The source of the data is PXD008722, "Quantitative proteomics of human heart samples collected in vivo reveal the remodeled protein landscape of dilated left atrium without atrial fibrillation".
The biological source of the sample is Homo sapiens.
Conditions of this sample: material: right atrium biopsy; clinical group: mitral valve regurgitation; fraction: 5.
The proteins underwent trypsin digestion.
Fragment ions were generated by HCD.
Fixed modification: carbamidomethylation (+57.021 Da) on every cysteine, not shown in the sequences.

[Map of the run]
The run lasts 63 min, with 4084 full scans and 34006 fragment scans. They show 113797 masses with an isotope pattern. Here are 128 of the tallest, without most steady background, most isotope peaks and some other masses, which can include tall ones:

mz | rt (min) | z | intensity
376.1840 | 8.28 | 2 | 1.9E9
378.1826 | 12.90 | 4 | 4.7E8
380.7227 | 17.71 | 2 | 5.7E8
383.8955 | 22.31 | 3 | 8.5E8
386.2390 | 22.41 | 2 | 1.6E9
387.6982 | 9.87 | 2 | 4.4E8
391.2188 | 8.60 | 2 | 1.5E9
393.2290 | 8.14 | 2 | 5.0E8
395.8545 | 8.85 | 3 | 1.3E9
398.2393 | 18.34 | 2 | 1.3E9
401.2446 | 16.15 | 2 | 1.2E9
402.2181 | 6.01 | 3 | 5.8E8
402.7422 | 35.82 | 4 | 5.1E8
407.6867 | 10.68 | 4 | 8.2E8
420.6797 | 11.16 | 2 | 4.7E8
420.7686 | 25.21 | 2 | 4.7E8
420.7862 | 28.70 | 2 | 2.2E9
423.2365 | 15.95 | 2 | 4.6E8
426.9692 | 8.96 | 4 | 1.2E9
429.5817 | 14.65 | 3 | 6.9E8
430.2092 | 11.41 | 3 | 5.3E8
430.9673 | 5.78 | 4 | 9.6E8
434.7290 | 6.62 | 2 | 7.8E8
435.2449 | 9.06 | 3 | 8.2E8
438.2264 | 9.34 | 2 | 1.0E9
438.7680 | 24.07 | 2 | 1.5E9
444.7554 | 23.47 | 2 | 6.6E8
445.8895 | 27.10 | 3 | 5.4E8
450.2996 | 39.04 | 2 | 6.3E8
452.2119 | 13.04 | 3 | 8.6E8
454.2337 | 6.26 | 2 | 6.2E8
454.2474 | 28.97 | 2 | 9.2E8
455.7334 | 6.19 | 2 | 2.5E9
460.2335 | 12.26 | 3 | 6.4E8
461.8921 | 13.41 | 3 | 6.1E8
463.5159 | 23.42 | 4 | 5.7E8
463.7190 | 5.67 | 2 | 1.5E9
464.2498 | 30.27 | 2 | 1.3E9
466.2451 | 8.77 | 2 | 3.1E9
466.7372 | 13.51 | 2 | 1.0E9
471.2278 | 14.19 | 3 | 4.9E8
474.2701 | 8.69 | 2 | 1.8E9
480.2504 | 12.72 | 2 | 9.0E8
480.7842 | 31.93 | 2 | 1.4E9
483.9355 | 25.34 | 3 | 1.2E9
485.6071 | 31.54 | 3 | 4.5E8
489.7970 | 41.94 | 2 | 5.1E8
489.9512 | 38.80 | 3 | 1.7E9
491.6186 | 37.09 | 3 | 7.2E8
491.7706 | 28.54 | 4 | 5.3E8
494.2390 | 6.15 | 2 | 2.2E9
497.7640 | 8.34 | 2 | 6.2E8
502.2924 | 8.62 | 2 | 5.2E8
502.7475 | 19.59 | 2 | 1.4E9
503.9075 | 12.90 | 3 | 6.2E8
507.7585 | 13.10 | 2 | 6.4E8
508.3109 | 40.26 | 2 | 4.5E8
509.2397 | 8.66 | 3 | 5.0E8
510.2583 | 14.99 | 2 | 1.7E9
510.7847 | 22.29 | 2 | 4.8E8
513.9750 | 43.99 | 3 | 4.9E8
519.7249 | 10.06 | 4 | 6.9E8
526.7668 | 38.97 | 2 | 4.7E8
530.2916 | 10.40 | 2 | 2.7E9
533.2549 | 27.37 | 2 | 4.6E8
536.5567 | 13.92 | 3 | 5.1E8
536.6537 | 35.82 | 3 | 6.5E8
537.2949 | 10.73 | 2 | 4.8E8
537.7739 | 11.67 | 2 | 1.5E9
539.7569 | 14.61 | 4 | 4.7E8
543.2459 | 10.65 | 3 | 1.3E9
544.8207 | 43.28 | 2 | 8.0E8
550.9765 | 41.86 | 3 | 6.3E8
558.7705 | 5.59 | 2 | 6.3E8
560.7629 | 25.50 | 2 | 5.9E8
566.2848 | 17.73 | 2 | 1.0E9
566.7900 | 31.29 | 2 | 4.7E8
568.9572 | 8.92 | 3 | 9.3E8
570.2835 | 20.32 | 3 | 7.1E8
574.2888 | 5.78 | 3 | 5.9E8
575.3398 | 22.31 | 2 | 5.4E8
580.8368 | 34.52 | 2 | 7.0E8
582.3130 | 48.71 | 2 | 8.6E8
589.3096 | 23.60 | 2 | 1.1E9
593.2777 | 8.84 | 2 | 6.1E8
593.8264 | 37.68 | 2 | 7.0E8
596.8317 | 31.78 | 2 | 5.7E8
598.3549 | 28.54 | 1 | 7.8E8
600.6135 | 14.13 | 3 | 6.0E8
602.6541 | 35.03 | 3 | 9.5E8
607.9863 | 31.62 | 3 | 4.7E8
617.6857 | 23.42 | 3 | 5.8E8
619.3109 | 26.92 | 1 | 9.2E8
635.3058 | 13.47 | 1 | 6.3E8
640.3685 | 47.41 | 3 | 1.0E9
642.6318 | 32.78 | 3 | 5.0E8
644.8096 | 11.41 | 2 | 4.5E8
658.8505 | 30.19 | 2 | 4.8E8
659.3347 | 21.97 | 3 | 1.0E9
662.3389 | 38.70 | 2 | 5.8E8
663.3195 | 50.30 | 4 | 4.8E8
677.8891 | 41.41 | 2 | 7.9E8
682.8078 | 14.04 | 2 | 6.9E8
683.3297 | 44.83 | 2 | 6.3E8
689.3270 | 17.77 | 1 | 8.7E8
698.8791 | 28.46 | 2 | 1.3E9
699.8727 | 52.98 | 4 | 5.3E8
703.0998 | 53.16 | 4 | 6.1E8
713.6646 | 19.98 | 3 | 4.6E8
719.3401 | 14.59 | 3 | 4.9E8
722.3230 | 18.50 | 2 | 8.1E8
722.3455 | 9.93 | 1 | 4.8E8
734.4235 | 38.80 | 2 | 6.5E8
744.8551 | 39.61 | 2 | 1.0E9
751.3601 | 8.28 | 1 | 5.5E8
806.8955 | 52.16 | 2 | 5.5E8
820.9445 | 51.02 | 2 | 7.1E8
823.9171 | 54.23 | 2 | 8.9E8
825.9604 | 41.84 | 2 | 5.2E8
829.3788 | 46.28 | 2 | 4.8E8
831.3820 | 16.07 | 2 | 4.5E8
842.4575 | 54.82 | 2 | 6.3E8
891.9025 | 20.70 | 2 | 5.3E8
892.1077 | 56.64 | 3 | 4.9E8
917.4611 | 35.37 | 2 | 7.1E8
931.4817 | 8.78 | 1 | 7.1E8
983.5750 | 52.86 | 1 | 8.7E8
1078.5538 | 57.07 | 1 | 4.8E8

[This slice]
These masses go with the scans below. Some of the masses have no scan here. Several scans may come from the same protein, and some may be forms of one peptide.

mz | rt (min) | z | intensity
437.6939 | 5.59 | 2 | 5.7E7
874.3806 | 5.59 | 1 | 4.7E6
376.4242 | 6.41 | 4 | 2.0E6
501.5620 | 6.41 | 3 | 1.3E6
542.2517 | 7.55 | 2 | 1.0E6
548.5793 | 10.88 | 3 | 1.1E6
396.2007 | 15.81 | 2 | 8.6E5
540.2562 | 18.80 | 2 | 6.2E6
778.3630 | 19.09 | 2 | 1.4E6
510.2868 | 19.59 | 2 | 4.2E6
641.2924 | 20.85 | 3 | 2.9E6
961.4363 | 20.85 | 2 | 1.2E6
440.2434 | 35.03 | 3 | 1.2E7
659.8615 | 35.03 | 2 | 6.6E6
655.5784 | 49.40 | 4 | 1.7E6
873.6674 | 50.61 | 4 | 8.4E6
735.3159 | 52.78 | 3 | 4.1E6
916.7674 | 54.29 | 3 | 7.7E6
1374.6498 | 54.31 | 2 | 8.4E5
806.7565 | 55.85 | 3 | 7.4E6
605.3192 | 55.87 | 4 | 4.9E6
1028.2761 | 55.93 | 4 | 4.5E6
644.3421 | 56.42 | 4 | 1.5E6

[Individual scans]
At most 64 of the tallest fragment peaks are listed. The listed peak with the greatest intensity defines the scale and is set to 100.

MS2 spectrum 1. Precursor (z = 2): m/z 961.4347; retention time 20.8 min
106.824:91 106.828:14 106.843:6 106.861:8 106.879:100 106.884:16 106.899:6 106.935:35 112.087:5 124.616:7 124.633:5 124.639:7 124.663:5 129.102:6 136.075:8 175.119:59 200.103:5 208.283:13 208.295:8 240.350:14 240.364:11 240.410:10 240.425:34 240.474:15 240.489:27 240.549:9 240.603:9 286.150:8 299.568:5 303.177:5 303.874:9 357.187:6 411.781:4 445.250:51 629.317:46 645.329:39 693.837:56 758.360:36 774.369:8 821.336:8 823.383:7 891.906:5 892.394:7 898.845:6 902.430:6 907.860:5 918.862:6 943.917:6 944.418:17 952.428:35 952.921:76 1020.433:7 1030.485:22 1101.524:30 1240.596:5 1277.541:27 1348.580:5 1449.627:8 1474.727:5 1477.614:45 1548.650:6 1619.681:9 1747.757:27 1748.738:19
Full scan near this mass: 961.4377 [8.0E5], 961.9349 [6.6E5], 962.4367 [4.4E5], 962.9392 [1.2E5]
Peptide matches:
#1 YNEEERAQQEAEAAQR | 0.99
Peak assignments: 952.92 -> prec-NH3²⁺, 175.12 -> y1, 693.84 -> y12²⁺, 445.25 -> y4, 629.32 -> y11²⁺, 1477.61 -> b12, 645.33 -> y6, 758.36 -> y13²⁺, 952.43 -> prec-H2O²⁺, 1101.52 -> y10, 1277.54 -> b10, 1747.76 -> b15, 1030.49 -> y9, 1619.68 -> b14, 821.34 -> b6, 774.37 -> y7, 136.08 -> Imm-Y, 1449.63 -> a12, 286.15 -> y2-NH3, 1020.43 -> b8, 902.43 -> y8, 1548.65 -> b13, 357.19 -> y3-NH3, 112.09 -> Imm-R-NH3, 1348.58 -> b11, 200.10 -> int. AQ, 1240.60 -> y11-NH3, 303.18 -> y2

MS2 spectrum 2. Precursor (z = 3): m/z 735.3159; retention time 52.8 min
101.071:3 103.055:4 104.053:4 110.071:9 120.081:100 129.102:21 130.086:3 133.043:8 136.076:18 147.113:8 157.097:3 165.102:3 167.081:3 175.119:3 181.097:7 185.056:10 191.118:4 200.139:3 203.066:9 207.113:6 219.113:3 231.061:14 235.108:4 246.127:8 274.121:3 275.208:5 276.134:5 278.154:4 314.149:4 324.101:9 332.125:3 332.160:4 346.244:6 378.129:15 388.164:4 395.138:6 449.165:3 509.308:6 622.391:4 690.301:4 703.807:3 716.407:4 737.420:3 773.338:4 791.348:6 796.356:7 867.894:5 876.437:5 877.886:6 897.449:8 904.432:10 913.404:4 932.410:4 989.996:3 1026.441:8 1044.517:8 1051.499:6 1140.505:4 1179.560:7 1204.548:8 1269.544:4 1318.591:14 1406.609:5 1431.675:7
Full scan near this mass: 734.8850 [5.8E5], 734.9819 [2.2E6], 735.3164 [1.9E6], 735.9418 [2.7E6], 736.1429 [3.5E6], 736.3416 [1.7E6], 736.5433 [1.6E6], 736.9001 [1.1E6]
Peptide matches:
#1 DDFAYCLNCFCDLYAKK with an M+1 precursor | 0.99
Peak assignments: 120.08 -> Imm-F, 129.10 -> y1-H2O, 136.08 -> Imm-Y, 378.13 -> b3, 1318.59 -> y10, 231.06 -> b2, 324.10 -> int. YC, 203.07 -> a2, 133.04 -> Imm-C(cam), 1044.52 -> y8, 1204.55 -> y9, 246.13 -> int. CL-CO, 147.11 -> y1, 897.45 -> y7, 1431.68 -> y11, 796.36 -> y12²⁺, 877.89 -> y13²⁺, 207.11 -> int. AY-CO, 395.14 -> int. AYC, 509.31 -> y4, 346.24 -> y3, 275.21 -> y2, 622.39 -> y5, 235.11 -> int. AY, 388.16 -> int. CLN, 913.40 -> y14²⁺, 191.12 -> int. FA-CO, 274.12 -> int. CL, 219.11 -> int. FA, 130.09 -> y1-NH3, 200.14 -> int. AK, 737.42 -> y6, 449.17 -> b4

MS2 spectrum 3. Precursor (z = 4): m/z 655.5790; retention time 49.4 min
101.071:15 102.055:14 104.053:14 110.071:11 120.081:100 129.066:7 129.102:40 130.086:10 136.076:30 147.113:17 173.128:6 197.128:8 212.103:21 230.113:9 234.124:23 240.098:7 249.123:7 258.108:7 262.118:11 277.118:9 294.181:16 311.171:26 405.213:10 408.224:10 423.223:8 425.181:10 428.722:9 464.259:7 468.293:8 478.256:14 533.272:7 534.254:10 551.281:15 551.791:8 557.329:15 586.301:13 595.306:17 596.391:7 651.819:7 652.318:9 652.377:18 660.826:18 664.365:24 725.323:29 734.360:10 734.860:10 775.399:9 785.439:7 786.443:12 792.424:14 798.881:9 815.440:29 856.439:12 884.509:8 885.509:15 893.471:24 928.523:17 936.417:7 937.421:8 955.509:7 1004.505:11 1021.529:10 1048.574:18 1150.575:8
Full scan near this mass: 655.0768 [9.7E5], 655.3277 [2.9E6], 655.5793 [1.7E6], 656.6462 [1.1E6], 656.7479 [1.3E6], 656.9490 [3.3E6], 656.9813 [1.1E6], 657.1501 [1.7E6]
Peptide matches:
#1 KRAGGANSNVFSMFEQTQIQEFK with an M+2 precursor | 0.99
Peak assignments: 120.08 -> Imm-F, 129.10 -> y1-H2O, 893.47 -> y7, 664.37 -> y5, 212.10 -> int. QT-H2O, 660.83 -> b13²⁺, 595.31 -> b12²⁺, 147.11 -> y1, 294.18 -> y2, 101.07 -> Imm-Q, 551.28 -> y4, 792.42 -> y6, 102.06 -> Imm-E, 104.05 -> Imm-M, 478.26 -> b10²⁺, 586.30 -> b12-H2O²⁺, 856.44 -> b9, 1004.51 -> y8-NH3, 734.86 -> b14²⁺+i, 534.25 -> y4-NH3, 405.21 -> y3-H2O, 1021.53 -> y8, 734.36 -> b14²⁺, 130.09 -> y1-NH3, 775.40 -> y6-NH3, 277.12 -> int. FE, 428.72 -> b9²⁺, 230.11 -> int. QT, 652.32 -> b13-NH3²⁺, 798.88 -> b15²⁺, 1150.58 -> y9, 551.79 -> b11²⁺, 423.22 -> y3, 533.27 -> y4-H2O, 651.82 -> b13-H2O²⁺, 955.51 -> b10, 249.12 -> int. FE-CO, 129.07 -> int. AG, 258.11 -> int. EQ, 240.10 -> int. EQ-H2O

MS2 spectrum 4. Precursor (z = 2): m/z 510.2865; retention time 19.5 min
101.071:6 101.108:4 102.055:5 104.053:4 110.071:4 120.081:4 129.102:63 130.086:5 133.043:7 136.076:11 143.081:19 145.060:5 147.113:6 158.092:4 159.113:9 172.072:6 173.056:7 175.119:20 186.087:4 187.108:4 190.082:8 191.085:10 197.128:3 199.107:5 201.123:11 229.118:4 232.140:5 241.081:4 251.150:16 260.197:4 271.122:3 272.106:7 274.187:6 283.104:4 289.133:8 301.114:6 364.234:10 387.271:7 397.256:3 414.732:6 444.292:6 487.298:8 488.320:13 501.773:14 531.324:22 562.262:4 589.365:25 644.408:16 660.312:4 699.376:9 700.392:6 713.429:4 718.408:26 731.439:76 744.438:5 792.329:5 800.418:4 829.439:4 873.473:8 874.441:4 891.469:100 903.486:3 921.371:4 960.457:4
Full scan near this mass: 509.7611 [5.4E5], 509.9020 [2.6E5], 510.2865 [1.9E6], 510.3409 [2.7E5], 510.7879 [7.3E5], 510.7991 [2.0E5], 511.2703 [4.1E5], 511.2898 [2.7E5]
Peptide matches:
#1 KCSLSLVGR | 0.99
Peak assignments: 891.47 -> y8, 731.44 -> y7, 531.32 -> y5, 175.12 -> y1, 644.41 -> y6, 501.77 -> prec-NH3²⁺, 201.12 -> int. SL, 289.13 -> b2, 272.11 -> b2-NH3, 133.04 -> Imm-C(cam), 444.29 -> y4, 232.14 -> y2, 713.43 -> y7-H2O, 101.11 -> a1, 874.44 -> y8-NH3, 158.09 -> y1-NH3, 271.12 -> b2-H2O

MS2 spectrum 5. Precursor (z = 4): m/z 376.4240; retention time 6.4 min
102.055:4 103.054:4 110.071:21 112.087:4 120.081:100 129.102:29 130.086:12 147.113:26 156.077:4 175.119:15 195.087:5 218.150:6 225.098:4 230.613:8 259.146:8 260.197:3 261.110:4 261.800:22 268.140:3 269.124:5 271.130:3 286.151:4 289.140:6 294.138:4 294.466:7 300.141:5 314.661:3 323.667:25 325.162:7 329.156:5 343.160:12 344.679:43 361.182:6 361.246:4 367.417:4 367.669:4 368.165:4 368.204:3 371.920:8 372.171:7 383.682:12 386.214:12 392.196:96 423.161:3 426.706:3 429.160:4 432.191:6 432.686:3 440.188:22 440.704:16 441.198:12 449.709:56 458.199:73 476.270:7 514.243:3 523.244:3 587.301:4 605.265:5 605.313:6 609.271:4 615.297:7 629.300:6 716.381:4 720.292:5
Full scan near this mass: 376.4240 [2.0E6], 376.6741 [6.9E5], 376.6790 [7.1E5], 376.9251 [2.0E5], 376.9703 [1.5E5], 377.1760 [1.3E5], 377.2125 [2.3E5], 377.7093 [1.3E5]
Peptide matches:
#1 ERGDFN[Deamidated]HERGER | 0.99
Peak assignments: 120.08 -> Imm-F, 392.20 -> y6²⁺, 458.20 -> b4, 449.71 -> y7²⁺, 323.67 -> y5²⁺, 261.80 -> y6³⁺, 440.19 -> b4-H2O, 110.07 -> Imm-H, 440.70 -> y7-H2O²⁺, 175.12 -> y1, 383.68 -> y6-NH3²⁺, 441.20 -> y7-NH3²⁺, 371.92 -> prec-H2O⁴⁺, 259.15 -> y4²⁺, 325.16 -> b3-H2O, 372.17 -> prec-H2O⁴⁺+i, 361.18 -> y3, 629.30 -> y5-NH3, 269.12 -> b2-NH3, 329.16 -> int. RGD, 720.29 -> b6, 605.27 -> b5, 300.14 -> y7³⁺, 609.27 -> y10²⁺, 112.09 -> Imm-R-NH3, 286.15 -> b2, 102.06 -> a1, 268.14 -> b2-H2O, 314.66 -> y5-H2O²⁺, 523.24 -> y8²⁺, 514.24 -> y8-H2O²⁺

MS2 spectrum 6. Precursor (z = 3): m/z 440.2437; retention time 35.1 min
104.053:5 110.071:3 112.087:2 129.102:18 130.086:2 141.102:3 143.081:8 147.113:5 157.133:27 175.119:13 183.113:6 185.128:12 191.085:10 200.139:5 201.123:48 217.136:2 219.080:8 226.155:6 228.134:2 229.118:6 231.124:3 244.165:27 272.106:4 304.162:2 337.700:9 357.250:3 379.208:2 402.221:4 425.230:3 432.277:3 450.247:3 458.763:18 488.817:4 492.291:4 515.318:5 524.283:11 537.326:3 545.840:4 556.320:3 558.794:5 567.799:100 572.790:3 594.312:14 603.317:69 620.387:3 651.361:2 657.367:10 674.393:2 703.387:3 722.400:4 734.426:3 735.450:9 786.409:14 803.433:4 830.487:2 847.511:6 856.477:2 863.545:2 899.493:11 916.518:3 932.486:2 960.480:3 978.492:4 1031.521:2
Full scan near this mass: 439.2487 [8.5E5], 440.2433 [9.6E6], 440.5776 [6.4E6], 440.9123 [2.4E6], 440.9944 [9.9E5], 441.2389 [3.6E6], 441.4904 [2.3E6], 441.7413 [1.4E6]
Peptide matches:
#1 LASMLETLRER | 0.99
Peak assignments: 567.80 -> y9²⁺, 603.32 -> y10²⁺, 157.13 -> a2, 244.17 -> a3, 458.76 -> y7²⁺, 594.31 -> y10-H2O²⁺, 786.41 -> y6-NH3, 175.12 -> y1, 185.13 -> b2, 899.49 -> y7-NH3, 524.28 -> y8²⁺, 657.37 -> y5-NH3, 191.09 -> int. SM-CO, 337.70 -> y5²⁺, 219.08 -> int. SM, 104.05 -> Imm-M, 558.79 -> y9-H2O²⁺, 803.43 -> y6, 402.22 -> y6²⁺, 556.32 -> y4-NH3, 916.52 -> y7, 450.25 -> y7-NH3²⁺, 112.09 -> Imm-R-NH3, 674.39 -> y5, 304.16 -> y2

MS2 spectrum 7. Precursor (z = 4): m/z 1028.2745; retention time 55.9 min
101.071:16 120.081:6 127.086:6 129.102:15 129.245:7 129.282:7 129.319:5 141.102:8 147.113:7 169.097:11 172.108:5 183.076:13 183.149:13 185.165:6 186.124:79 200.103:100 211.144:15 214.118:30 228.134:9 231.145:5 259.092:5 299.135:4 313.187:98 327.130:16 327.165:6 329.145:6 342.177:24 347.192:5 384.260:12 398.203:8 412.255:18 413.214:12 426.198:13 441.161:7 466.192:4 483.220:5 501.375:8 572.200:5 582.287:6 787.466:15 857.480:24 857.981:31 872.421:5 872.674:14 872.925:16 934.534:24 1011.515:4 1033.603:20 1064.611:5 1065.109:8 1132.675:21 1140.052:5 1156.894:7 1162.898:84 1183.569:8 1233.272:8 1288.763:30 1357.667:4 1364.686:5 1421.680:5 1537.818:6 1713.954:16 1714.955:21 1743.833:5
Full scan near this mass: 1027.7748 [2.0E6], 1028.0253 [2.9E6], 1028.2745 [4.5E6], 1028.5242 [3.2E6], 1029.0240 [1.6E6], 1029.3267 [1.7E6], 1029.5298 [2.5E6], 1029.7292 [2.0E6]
Peptide matches:
#1 AQLVPLPPSTYVEFTVSGTDCVAKEATEAAKCNLLAEK with an M+2 precursor | 0.60
Peak assignments: 200.10 -> b2, 313.19 -> b3, 1162.90 -> y32³⁺, 412.26 -> b4, 101.07 -> Imm-Q, 129.10 -> y1-H2O, 183.08 -> b2-NH3, 384.26 -> a4, 1183.57 -> y22²⁺, 147.11 -> y1, 120.08 -> Imm-F, 172.11 -> a2, 347.19 -> y3, 1140.05 -> y21²⁺, 1743.83 -> y32²⁺, 1421.68 -> y26²⁺

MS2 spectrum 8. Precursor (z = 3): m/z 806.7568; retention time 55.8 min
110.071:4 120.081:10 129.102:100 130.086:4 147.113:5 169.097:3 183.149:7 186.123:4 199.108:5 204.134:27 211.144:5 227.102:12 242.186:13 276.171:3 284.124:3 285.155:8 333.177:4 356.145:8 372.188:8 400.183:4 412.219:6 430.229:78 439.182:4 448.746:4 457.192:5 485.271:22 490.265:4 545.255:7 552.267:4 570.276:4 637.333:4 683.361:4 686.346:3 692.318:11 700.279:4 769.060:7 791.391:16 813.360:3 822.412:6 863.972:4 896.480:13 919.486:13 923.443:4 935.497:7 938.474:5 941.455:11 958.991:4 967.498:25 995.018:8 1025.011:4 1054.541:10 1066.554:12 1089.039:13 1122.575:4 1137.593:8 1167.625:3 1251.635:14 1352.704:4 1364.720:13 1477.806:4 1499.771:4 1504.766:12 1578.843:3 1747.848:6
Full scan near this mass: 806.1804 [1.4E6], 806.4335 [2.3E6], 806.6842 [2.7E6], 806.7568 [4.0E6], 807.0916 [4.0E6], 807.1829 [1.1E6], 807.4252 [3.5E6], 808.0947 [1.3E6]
Peptide matches:
#1 LKGADPEETILNAFKVFDPEGK | 0.99
Peak assignments: 129.10 -> y1-H2O, 430.23 -> y4, 204.13 -> y2, 967.50 -> y17²⁺, 485.27 -> b5, 791.39 -> y7, 1251.64 -> y11, 1364.72 -> y12, 1089.04 -> y20²⁺, 242.19 -> b2, 919.49 -> y8, 227.10 -> int. PE, 1066.55 -> y9, 692.32 -> y6, 941.46 -> b9, 120.08 -> Imm-F, 1054.54 -> b10, 372.19 -> int. KGAD, 995.02 -> b18²⁺, 1137.59 -> y10, 356.15 -> int. PEE, 769.06 -> y21³⁺, 545.26 -> y5, 412.22 -> y4-H2O, 147.11 -> y1, 457.19 -> int. PEET, 199.11 -> int. PE-CO, 923.44 -> b9-H2O, 1477.81 -> y13, 1352.70 -> b13, 863.97 -> b16²⁺, 186.12 -> y2-H2O, 570.28 -> int. PEETI, 1499.77 -> b14, 683.36 -> int. PEETIL, 490.27 -> int. KVFD, 958.99 -> y17-NH3²⁺, 130.09 -> y1-NH3, 333.18 -> y3, 1025.01 -> y18²⁺, 1578.84 -> y14, 284.12 -> int. ADP, 276.17 -> int. FK, 1167.63 -> b11

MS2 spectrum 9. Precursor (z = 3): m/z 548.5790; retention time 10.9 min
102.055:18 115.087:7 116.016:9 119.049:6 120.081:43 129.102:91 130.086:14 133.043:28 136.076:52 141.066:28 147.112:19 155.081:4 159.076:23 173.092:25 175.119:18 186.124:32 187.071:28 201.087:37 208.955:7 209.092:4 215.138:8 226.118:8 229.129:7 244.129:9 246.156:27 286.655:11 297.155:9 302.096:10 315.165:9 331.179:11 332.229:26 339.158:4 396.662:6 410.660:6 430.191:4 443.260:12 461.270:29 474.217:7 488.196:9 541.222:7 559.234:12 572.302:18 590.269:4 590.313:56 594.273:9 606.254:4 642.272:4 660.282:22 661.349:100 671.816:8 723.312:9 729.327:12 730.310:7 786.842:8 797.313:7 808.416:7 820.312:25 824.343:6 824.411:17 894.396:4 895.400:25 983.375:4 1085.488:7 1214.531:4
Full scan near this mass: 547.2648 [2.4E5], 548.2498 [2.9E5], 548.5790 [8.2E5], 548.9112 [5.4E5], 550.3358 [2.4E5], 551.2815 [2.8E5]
Peptide matches: none found

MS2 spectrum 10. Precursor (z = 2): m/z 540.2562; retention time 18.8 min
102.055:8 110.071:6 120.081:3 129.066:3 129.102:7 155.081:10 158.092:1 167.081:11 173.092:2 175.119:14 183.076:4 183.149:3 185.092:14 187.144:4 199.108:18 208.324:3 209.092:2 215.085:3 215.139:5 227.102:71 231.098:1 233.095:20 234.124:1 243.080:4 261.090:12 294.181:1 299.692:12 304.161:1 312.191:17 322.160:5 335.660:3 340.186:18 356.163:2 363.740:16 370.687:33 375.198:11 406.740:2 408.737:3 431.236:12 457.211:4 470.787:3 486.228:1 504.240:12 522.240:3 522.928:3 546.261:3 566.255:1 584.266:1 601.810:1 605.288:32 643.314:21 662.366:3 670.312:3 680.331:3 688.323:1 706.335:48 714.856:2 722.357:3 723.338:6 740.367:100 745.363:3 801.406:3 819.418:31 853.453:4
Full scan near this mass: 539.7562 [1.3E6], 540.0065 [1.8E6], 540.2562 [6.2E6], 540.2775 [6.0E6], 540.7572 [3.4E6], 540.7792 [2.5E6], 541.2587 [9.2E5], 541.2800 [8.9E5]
Peptide matches:
#1 EMLTTQ[Deamidated]AER | 0.99
Peak assignments: 706.34 -> y6, 605.29 -> y5, 819.42 -> y7, 233.10 -> a2, 175.12 -> y1, 261.09 -> b2, 504.24 -> y4, 375.20 -> y3, 102.06 -> a1, 243.08 -> b2-H2O, 457.21 -> b4-H2O, 801.41 -> y7-H2O, 356.16 -> b3-H2O, 486.23 -> y4-H2O, 304.16 -> y2, 158.09 -> y1-NH3, 688.32 -> y6-H2O

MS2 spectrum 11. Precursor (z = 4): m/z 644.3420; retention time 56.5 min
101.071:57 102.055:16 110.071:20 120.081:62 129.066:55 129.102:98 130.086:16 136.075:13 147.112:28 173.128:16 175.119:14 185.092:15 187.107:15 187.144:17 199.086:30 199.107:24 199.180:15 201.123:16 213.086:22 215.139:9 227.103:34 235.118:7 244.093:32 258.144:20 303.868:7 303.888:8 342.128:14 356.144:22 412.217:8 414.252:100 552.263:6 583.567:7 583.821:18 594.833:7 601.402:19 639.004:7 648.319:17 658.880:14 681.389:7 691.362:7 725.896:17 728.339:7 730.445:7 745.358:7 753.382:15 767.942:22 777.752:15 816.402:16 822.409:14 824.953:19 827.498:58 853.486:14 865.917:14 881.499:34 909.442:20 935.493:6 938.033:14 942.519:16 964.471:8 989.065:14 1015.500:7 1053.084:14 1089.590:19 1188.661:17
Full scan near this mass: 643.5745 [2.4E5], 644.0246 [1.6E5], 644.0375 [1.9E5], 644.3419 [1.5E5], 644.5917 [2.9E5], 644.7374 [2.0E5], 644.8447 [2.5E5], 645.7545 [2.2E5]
Peptide matches:
#1 GADPEETILNAFKVFDPEGKGVLK | 0.99
Peak assignments: 414.25 -> y8²⁺, 129.10 -> y1-H2O, 120.08 -> Imm-F, 827.50 -> y8, 101.07 -> a2, 129.07 -> b2, 227.10 -> int. PE, 881.50 -> y16²⁺, 244.09 -> b3, 147.11 -> y1, 199.11 -> int. PE-CO, 356.14 -> int. PEE, 213.09 -> int. DP, 824.95 -> y15²⁺, 1089.59 -> y10, 601.40 -> y6, 187.14 -> int. TI-CO, 1188.66 -> y11, 130.09 -> y1-NH3, 102.06 -> Imm-E, 942.52 -> y9, 185.09 -> int. DP-CO, 777.75 -> y21³⁺, 1053.08 -> y19²⁺, 658.88 -> y12²⁺, 342.13 -> int. DPE, 865.92 -> b16-NH3²⁺, 938.03 -> y17²⁺, 215.14 -> int. TI, 412.22 -> int. PEGK, 730.45 -> y7, 594.83 -> y11²⁺, 583.57 -> y21⁴⁺

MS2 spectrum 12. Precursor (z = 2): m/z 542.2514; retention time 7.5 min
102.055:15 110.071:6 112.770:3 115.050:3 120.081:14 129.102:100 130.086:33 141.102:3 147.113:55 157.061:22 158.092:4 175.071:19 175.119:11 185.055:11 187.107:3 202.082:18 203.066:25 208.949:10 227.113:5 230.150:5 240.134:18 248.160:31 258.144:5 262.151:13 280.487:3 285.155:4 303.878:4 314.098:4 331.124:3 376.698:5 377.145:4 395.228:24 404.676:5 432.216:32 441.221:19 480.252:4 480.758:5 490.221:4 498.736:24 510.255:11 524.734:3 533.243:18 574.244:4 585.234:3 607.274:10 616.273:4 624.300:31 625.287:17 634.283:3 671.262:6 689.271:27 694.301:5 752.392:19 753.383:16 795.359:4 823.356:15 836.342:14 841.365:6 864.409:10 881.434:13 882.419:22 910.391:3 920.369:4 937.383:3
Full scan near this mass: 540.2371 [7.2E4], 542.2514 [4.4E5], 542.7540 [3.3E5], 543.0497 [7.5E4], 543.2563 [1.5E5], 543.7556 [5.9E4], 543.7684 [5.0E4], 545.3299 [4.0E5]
Peptide matches:
#1 SN[Deamidated]EKNDFTK | 0.75
#2 SNEKN[Deamidated]DFTK | 0.20
Same sequence; the site is what is uncertain.
Peak assignments for the leading candidate: 129.10 -> y1-H2O, 147.11 -> y1, 130.09 -> y1-NH3, 432.22 -> y7-H2O²⁺, 248.16 -> y2, 624.30 -> y5, 689.27 -> b6, 203.07 -> b2, 395.23 -> y3, 498.74 -> y8²⁺, 175.07 -> a2, 441.22 -> y7²⁺, 752.39 -> y6, 533.24 -> prec-H2O²⁺, 240.13 -> int. EK-H2O, 102.06 -> Imm-E, 120.08 -> Imm-F, 836.34 -> b7, 881.43 -> y7, 510.26 -> y4, 185.06 -> b2-H2O, 607.27 -> y5-NH3, 864.41 -> y7-NH3, 671.26 -> b6-H2O, 258.14 -> int. EK, 376.70 -> y6²⁺, 230.15 -> y2-H2O, 920.37 -> b8-NH3, 314.10 -> b3-H2O, 377.15 -> int. NDF, 490.22 -> y8-NH3²⁺, 574.24 -> b5, 937.38 -> b8

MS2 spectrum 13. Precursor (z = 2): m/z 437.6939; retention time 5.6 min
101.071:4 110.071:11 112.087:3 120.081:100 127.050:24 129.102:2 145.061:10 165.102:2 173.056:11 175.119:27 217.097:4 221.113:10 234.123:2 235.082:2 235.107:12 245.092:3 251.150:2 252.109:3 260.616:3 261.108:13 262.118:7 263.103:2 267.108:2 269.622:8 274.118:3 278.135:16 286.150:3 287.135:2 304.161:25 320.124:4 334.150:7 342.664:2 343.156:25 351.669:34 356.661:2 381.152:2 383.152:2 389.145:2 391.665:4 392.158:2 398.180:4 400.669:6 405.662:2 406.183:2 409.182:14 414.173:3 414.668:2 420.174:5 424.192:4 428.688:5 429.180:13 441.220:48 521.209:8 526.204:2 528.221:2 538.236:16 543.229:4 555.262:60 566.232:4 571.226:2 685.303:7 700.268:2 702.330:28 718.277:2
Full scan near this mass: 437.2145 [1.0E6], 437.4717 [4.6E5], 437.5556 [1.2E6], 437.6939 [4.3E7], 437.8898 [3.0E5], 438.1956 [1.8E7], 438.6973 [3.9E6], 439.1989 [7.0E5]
Peptide matches:
#1 GDFNHER | 0.99
Peak assignments: 120.08 -> Imm-F, 555.26 -> y4, 441.22 -> y3, 351.67 -> y5²⁺, 702.33 -> y5, 175.12 -> y1, 304.16 -> y2, 343.16 -> y5-NH3²⁺, 538.24 -> y4-NH3, 278.14 -> y4²⁺, 409.18 -> y6²⁺, 429.18 -> prec-NH3²⁺, 235.11 -> int. DF-CO, 110.07 -> Imm-H, 173.06 -> b2, 145.06 -> a2, 269.62 -> y4-NH3²⁺, 685.30 -> y5-NH3, 262.12 -> int. FN, 400.67 -> y6-NH3²⁺, 428.69 -> prec-H2O²⁺, 543.23 -> a5, 320.12 -> b3, 424.19 -> y3-NH3, 112.09 -> Imm-R-NH3, 252.11 -> int. NH, 286.15 -> y2-H2O, 342.66 -> y5-H2O²⁺, 571.23 -> b5, 267.11 -> int. HE, 287.14 -> y2-NH3, 381.15 -> int. NHE, 263.10 -> int. DF, 700.27 -> b6, 234.12 -> int. FN-CO, 528.22 -> int. FNHE

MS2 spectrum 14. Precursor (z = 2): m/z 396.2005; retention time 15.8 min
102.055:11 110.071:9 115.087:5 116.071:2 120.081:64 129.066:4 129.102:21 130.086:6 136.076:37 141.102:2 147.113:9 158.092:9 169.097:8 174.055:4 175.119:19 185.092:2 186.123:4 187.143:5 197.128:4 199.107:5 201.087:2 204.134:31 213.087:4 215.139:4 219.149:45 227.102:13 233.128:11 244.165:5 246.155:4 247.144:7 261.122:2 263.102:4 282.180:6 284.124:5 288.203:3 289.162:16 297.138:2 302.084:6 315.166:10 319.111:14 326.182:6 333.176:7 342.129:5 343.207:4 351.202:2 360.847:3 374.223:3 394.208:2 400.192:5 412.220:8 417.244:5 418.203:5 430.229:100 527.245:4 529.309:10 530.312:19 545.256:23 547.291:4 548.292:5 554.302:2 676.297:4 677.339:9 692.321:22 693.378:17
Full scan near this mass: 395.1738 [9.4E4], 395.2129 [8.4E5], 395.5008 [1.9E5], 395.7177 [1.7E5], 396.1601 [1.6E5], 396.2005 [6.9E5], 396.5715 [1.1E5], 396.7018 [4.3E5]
Compared with scan 8, the neutral mass is about 1626.86 Da lighter. The peaks in common include that scan's y1, y2, y3, y4, y5 and y6.
Peptide matches:
#1 VFDPEGK | 0.99
Peak assignments: 430.23 -> y4, 120.08 -> Imm-F, 219.15 -> a2, 204.13 -> y2, 545.26 -> y5, 692.32 -> y6, 129.10 -> y1-H2O, 227.10 -> int. PE, 102.06 -> Imm-E, 315.17 -> y3-H2O, 147.11 -> y1, 412.22 -> y4-H2O, 333.18 -> y3, 247.14 -> b2, 130.09 -> y1-NH3, 342.13 -> int. DPE, 284.12 -> int. PEG, 199.11 -> int. PE-CO, 186.12 -> y2-H2O, 213.09 -> int. DP, 263.10 -> int. FD, 527.25 -> y5-H2O, 185.09 -> int. DP-CO

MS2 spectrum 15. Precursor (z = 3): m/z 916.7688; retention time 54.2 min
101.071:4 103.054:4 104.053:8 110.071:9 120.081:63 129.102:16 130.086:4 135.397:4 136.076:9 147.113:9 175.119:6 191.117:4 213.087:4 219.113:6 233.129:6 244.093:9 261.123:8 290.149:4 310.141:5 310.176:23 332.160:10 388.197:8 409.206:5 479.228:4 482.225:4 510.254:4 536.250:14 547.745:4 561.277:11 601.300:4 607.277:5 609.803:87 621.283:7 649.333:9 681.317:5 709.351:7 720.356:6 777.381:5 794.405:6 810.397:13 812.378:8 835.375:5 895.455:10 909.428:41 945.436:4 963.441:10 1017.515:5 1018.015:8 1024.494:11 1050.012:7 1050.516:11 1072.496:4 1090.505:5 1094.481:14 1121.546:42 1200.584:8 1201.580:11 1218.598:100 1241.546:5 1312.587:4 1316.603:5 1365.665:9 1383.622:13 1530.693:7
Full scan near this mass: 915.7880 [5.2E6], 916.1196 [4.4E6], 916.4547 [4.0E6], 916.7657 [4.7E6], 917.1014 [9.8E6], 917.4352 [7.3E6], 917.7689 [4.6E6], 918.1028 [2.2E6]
Peptide matches:
#1 FSKEEVDQMFAAFPPDVTGNLDYK | 0.99
Peak assignments: 1218.60 -> y11, 609.80 -> y11²⁺, 120.08 -> Imm-F, 1121.55 -> y10, 310.18 -> y2, 129.10 -> y1-H2O, 1094.48 -> b9, 1383.62 -> b12, 810.40 -> y7, 1024.49 -> y9, 561.28 -> y10²⁺, 1201.58 -> y11-NH3, 963.44 -> b8, 244.09 -> int. DQ, 147.11 -> y1, 1365.67 -> y12, 136.08 -> Imm-Y, 1200.58 -> y11-H2O, 104.05 -> Imm-M, 709.35 -> y6, 621.28 -> b5, 1530.69 -> b13, 720.36 -> b6, 219.11 -> int. FA, 409.21 -> int. PPDV, 310.14 -> int. PPD, 835.38 -> b7, 1241.55 -> b10, 547.75 -> b9²⁺, 1312.59 -> b11, 290.15 -> int. FAA, 510.25 -> int. PPDVT, 130.09 -> y1-NH3, 191.12 -> int. FA-CO, 101.07 -> Imm-Q, 945.44 -> b8-H2O, 213.09 -> int. PD, 482.23 -> b8²⁺

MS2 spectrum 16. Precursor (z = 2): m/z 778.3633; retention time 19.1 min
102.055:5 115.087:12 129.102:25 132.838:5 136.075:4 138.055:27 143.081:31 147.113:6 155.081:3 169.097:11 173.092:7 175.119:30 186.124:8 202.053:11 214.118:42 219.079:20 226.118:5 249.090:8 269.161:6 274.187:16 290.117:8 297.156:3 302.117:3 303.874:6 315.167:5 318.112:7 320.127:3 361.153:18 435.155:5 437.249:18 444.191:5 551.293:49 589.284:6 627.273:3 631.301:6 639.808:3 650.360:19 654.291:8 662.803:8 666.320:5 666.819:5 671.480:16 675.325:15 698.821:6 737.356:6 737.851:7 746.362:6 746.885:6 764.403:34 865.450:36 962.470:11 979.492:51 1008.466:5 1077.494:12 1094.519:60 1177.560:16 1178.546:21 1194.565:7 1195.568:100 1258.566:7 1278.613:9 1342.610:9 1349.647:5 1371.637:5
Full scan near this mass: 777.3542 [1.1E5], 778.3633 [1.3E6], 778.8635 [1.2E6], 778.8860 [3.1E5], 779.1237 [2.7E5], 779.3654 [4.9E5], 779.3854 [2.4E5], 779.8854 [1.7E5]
Peptide matches:
#1 AAAM[Oxidation]TDNTNVNYVR | 0.99
Peak assignments: 1195.57 -> y10, 1094.52 -> y9, 979.49 -> y8, 551.29 -> y4, 214.12 -> b3, 865.45 -> y7, 764.40 -> y6, 143.08 -> b2, 175.12 -> y1, 1178.55 -> y10-NH3, 219.08 -> int. AM[Oxidation], 650.36 -> y5, 437.25 -> y3, 361.15 -> b4, 1177.56 -> y10-H2O, 274.19 -> y2, 1077.49 -> y9-NH3, 115.09 -> a2, 962.47 -> y8-NH3, 1342.61 -> y11, 249.09 -> int. M[Oxidation]T, 662.80 -> y11-H2O²⁺, 290.12 -> int. AAM[Oxidation], 186.12 -> a3, 746.36 -> prec-CH4SO²⁺, 589.28 -> y10-H2O²⁺, 1349.65 -> y12-CH4SO, 435.16 -> int. AM[Oxidation]TD, 444.19 -> b5-H2O, 315.17 -> int. TNV, 136.08 -> Imm-Y, 320.13 -> int. AM[Oxidation]T, 302.12 -> int. AM[Oxidation]T-H2O, 297.16 -> b4-CH4SO, 627.27 -> b7-CH4SO

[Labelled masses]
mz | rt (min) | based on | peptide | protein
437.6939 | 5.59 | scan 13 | GDFNHER | ATP1B1
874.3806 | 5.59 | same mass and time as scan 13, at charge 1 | GDFNHER | ATP1B1
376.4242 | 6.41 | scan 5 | ERGDFN[Deamidated]HERGER | ATP1B1
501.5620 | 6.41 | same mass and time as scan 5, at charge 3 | ERGDFN[Deamidated]HERGER | ATP1B1
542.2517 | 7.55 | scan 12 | SN[Deamidated]EKNDFTK (site uncertain) | LACTB
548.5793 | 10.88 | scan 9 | not assigned | -
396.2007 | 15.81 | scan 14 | VFDPEGK | MYL2
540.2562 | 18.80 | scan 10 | EMLTTQ[Deamidated]AER | MYL2
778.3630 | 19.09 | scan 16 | AAAM[Oxidation]TDNTNVNYVR | BCO2
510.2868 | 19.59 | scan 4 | KCSLSLVGR | FHL2
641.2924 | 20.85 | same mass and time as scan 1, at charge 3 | YNEEERAQQEAEAAQR | TBCB
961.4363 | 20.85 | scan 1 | YNEEERAQQEAEAAQR | TBCB
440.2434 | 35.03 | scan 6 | LASMLETLRER | CAVIN3
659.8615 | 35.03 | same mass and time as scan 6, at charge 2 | LASMLETLRER | CAVIN3
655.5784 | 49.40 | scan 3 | KRAGGANSNVFSMFEQTQIQEFK with an M+2 precursor | MYL2
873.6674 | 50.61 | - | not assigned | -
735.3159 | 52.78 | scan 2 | DDFAYCLNCFCDLYAKK with an M+1 precursor | FHL2
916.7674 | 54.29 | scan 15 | FSKEEVDQMFAAFPPDVTGNLDYK | MYL2
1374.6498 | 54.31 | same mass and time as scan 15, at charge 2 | FSKEEVDQMFAAFPPDVTGNLDYK | MYL2
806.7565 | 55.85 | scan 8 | LKGADPEETILNAFKVFDPEGK | MYL2
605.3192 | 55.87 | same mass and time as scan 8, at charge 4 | LKGADPEETILNAFKVFDPEGK | MYL2
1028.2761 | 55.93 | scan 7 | AQLVPLPPSTYVEFTVSGTDCVAKEATEAAKCNLLAEK with an M+2 precursor (uncertain) | AHSG, if the peptide is right
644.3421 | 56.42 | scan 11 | GADPEETILNAFKVFDPEGKGVLK | MYL2

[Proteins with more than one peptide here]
- Scans 2 and 4: 2 peptides of Four and a half LIM domains protein 2 (FHL2, Q14192). These scans cover residues 204-220 and 253-261 of its 279 residues.
- Scans 3, 8, 10, 11, 14 and 15: 6 peptides of Myosin regulatory light chain 2, ventricular/cardiac muscle isoform (MYL2, P10916). These scans cover residues 8-30, 90-115 and 121-153 of its 166 residues.
- Scans 5 and 13: 2 peptides of Sodium/potassium-transporting ATPase subunit beta-1 (ATP1B1, P05026). These scans cover residues 135-146 of its 303 residues.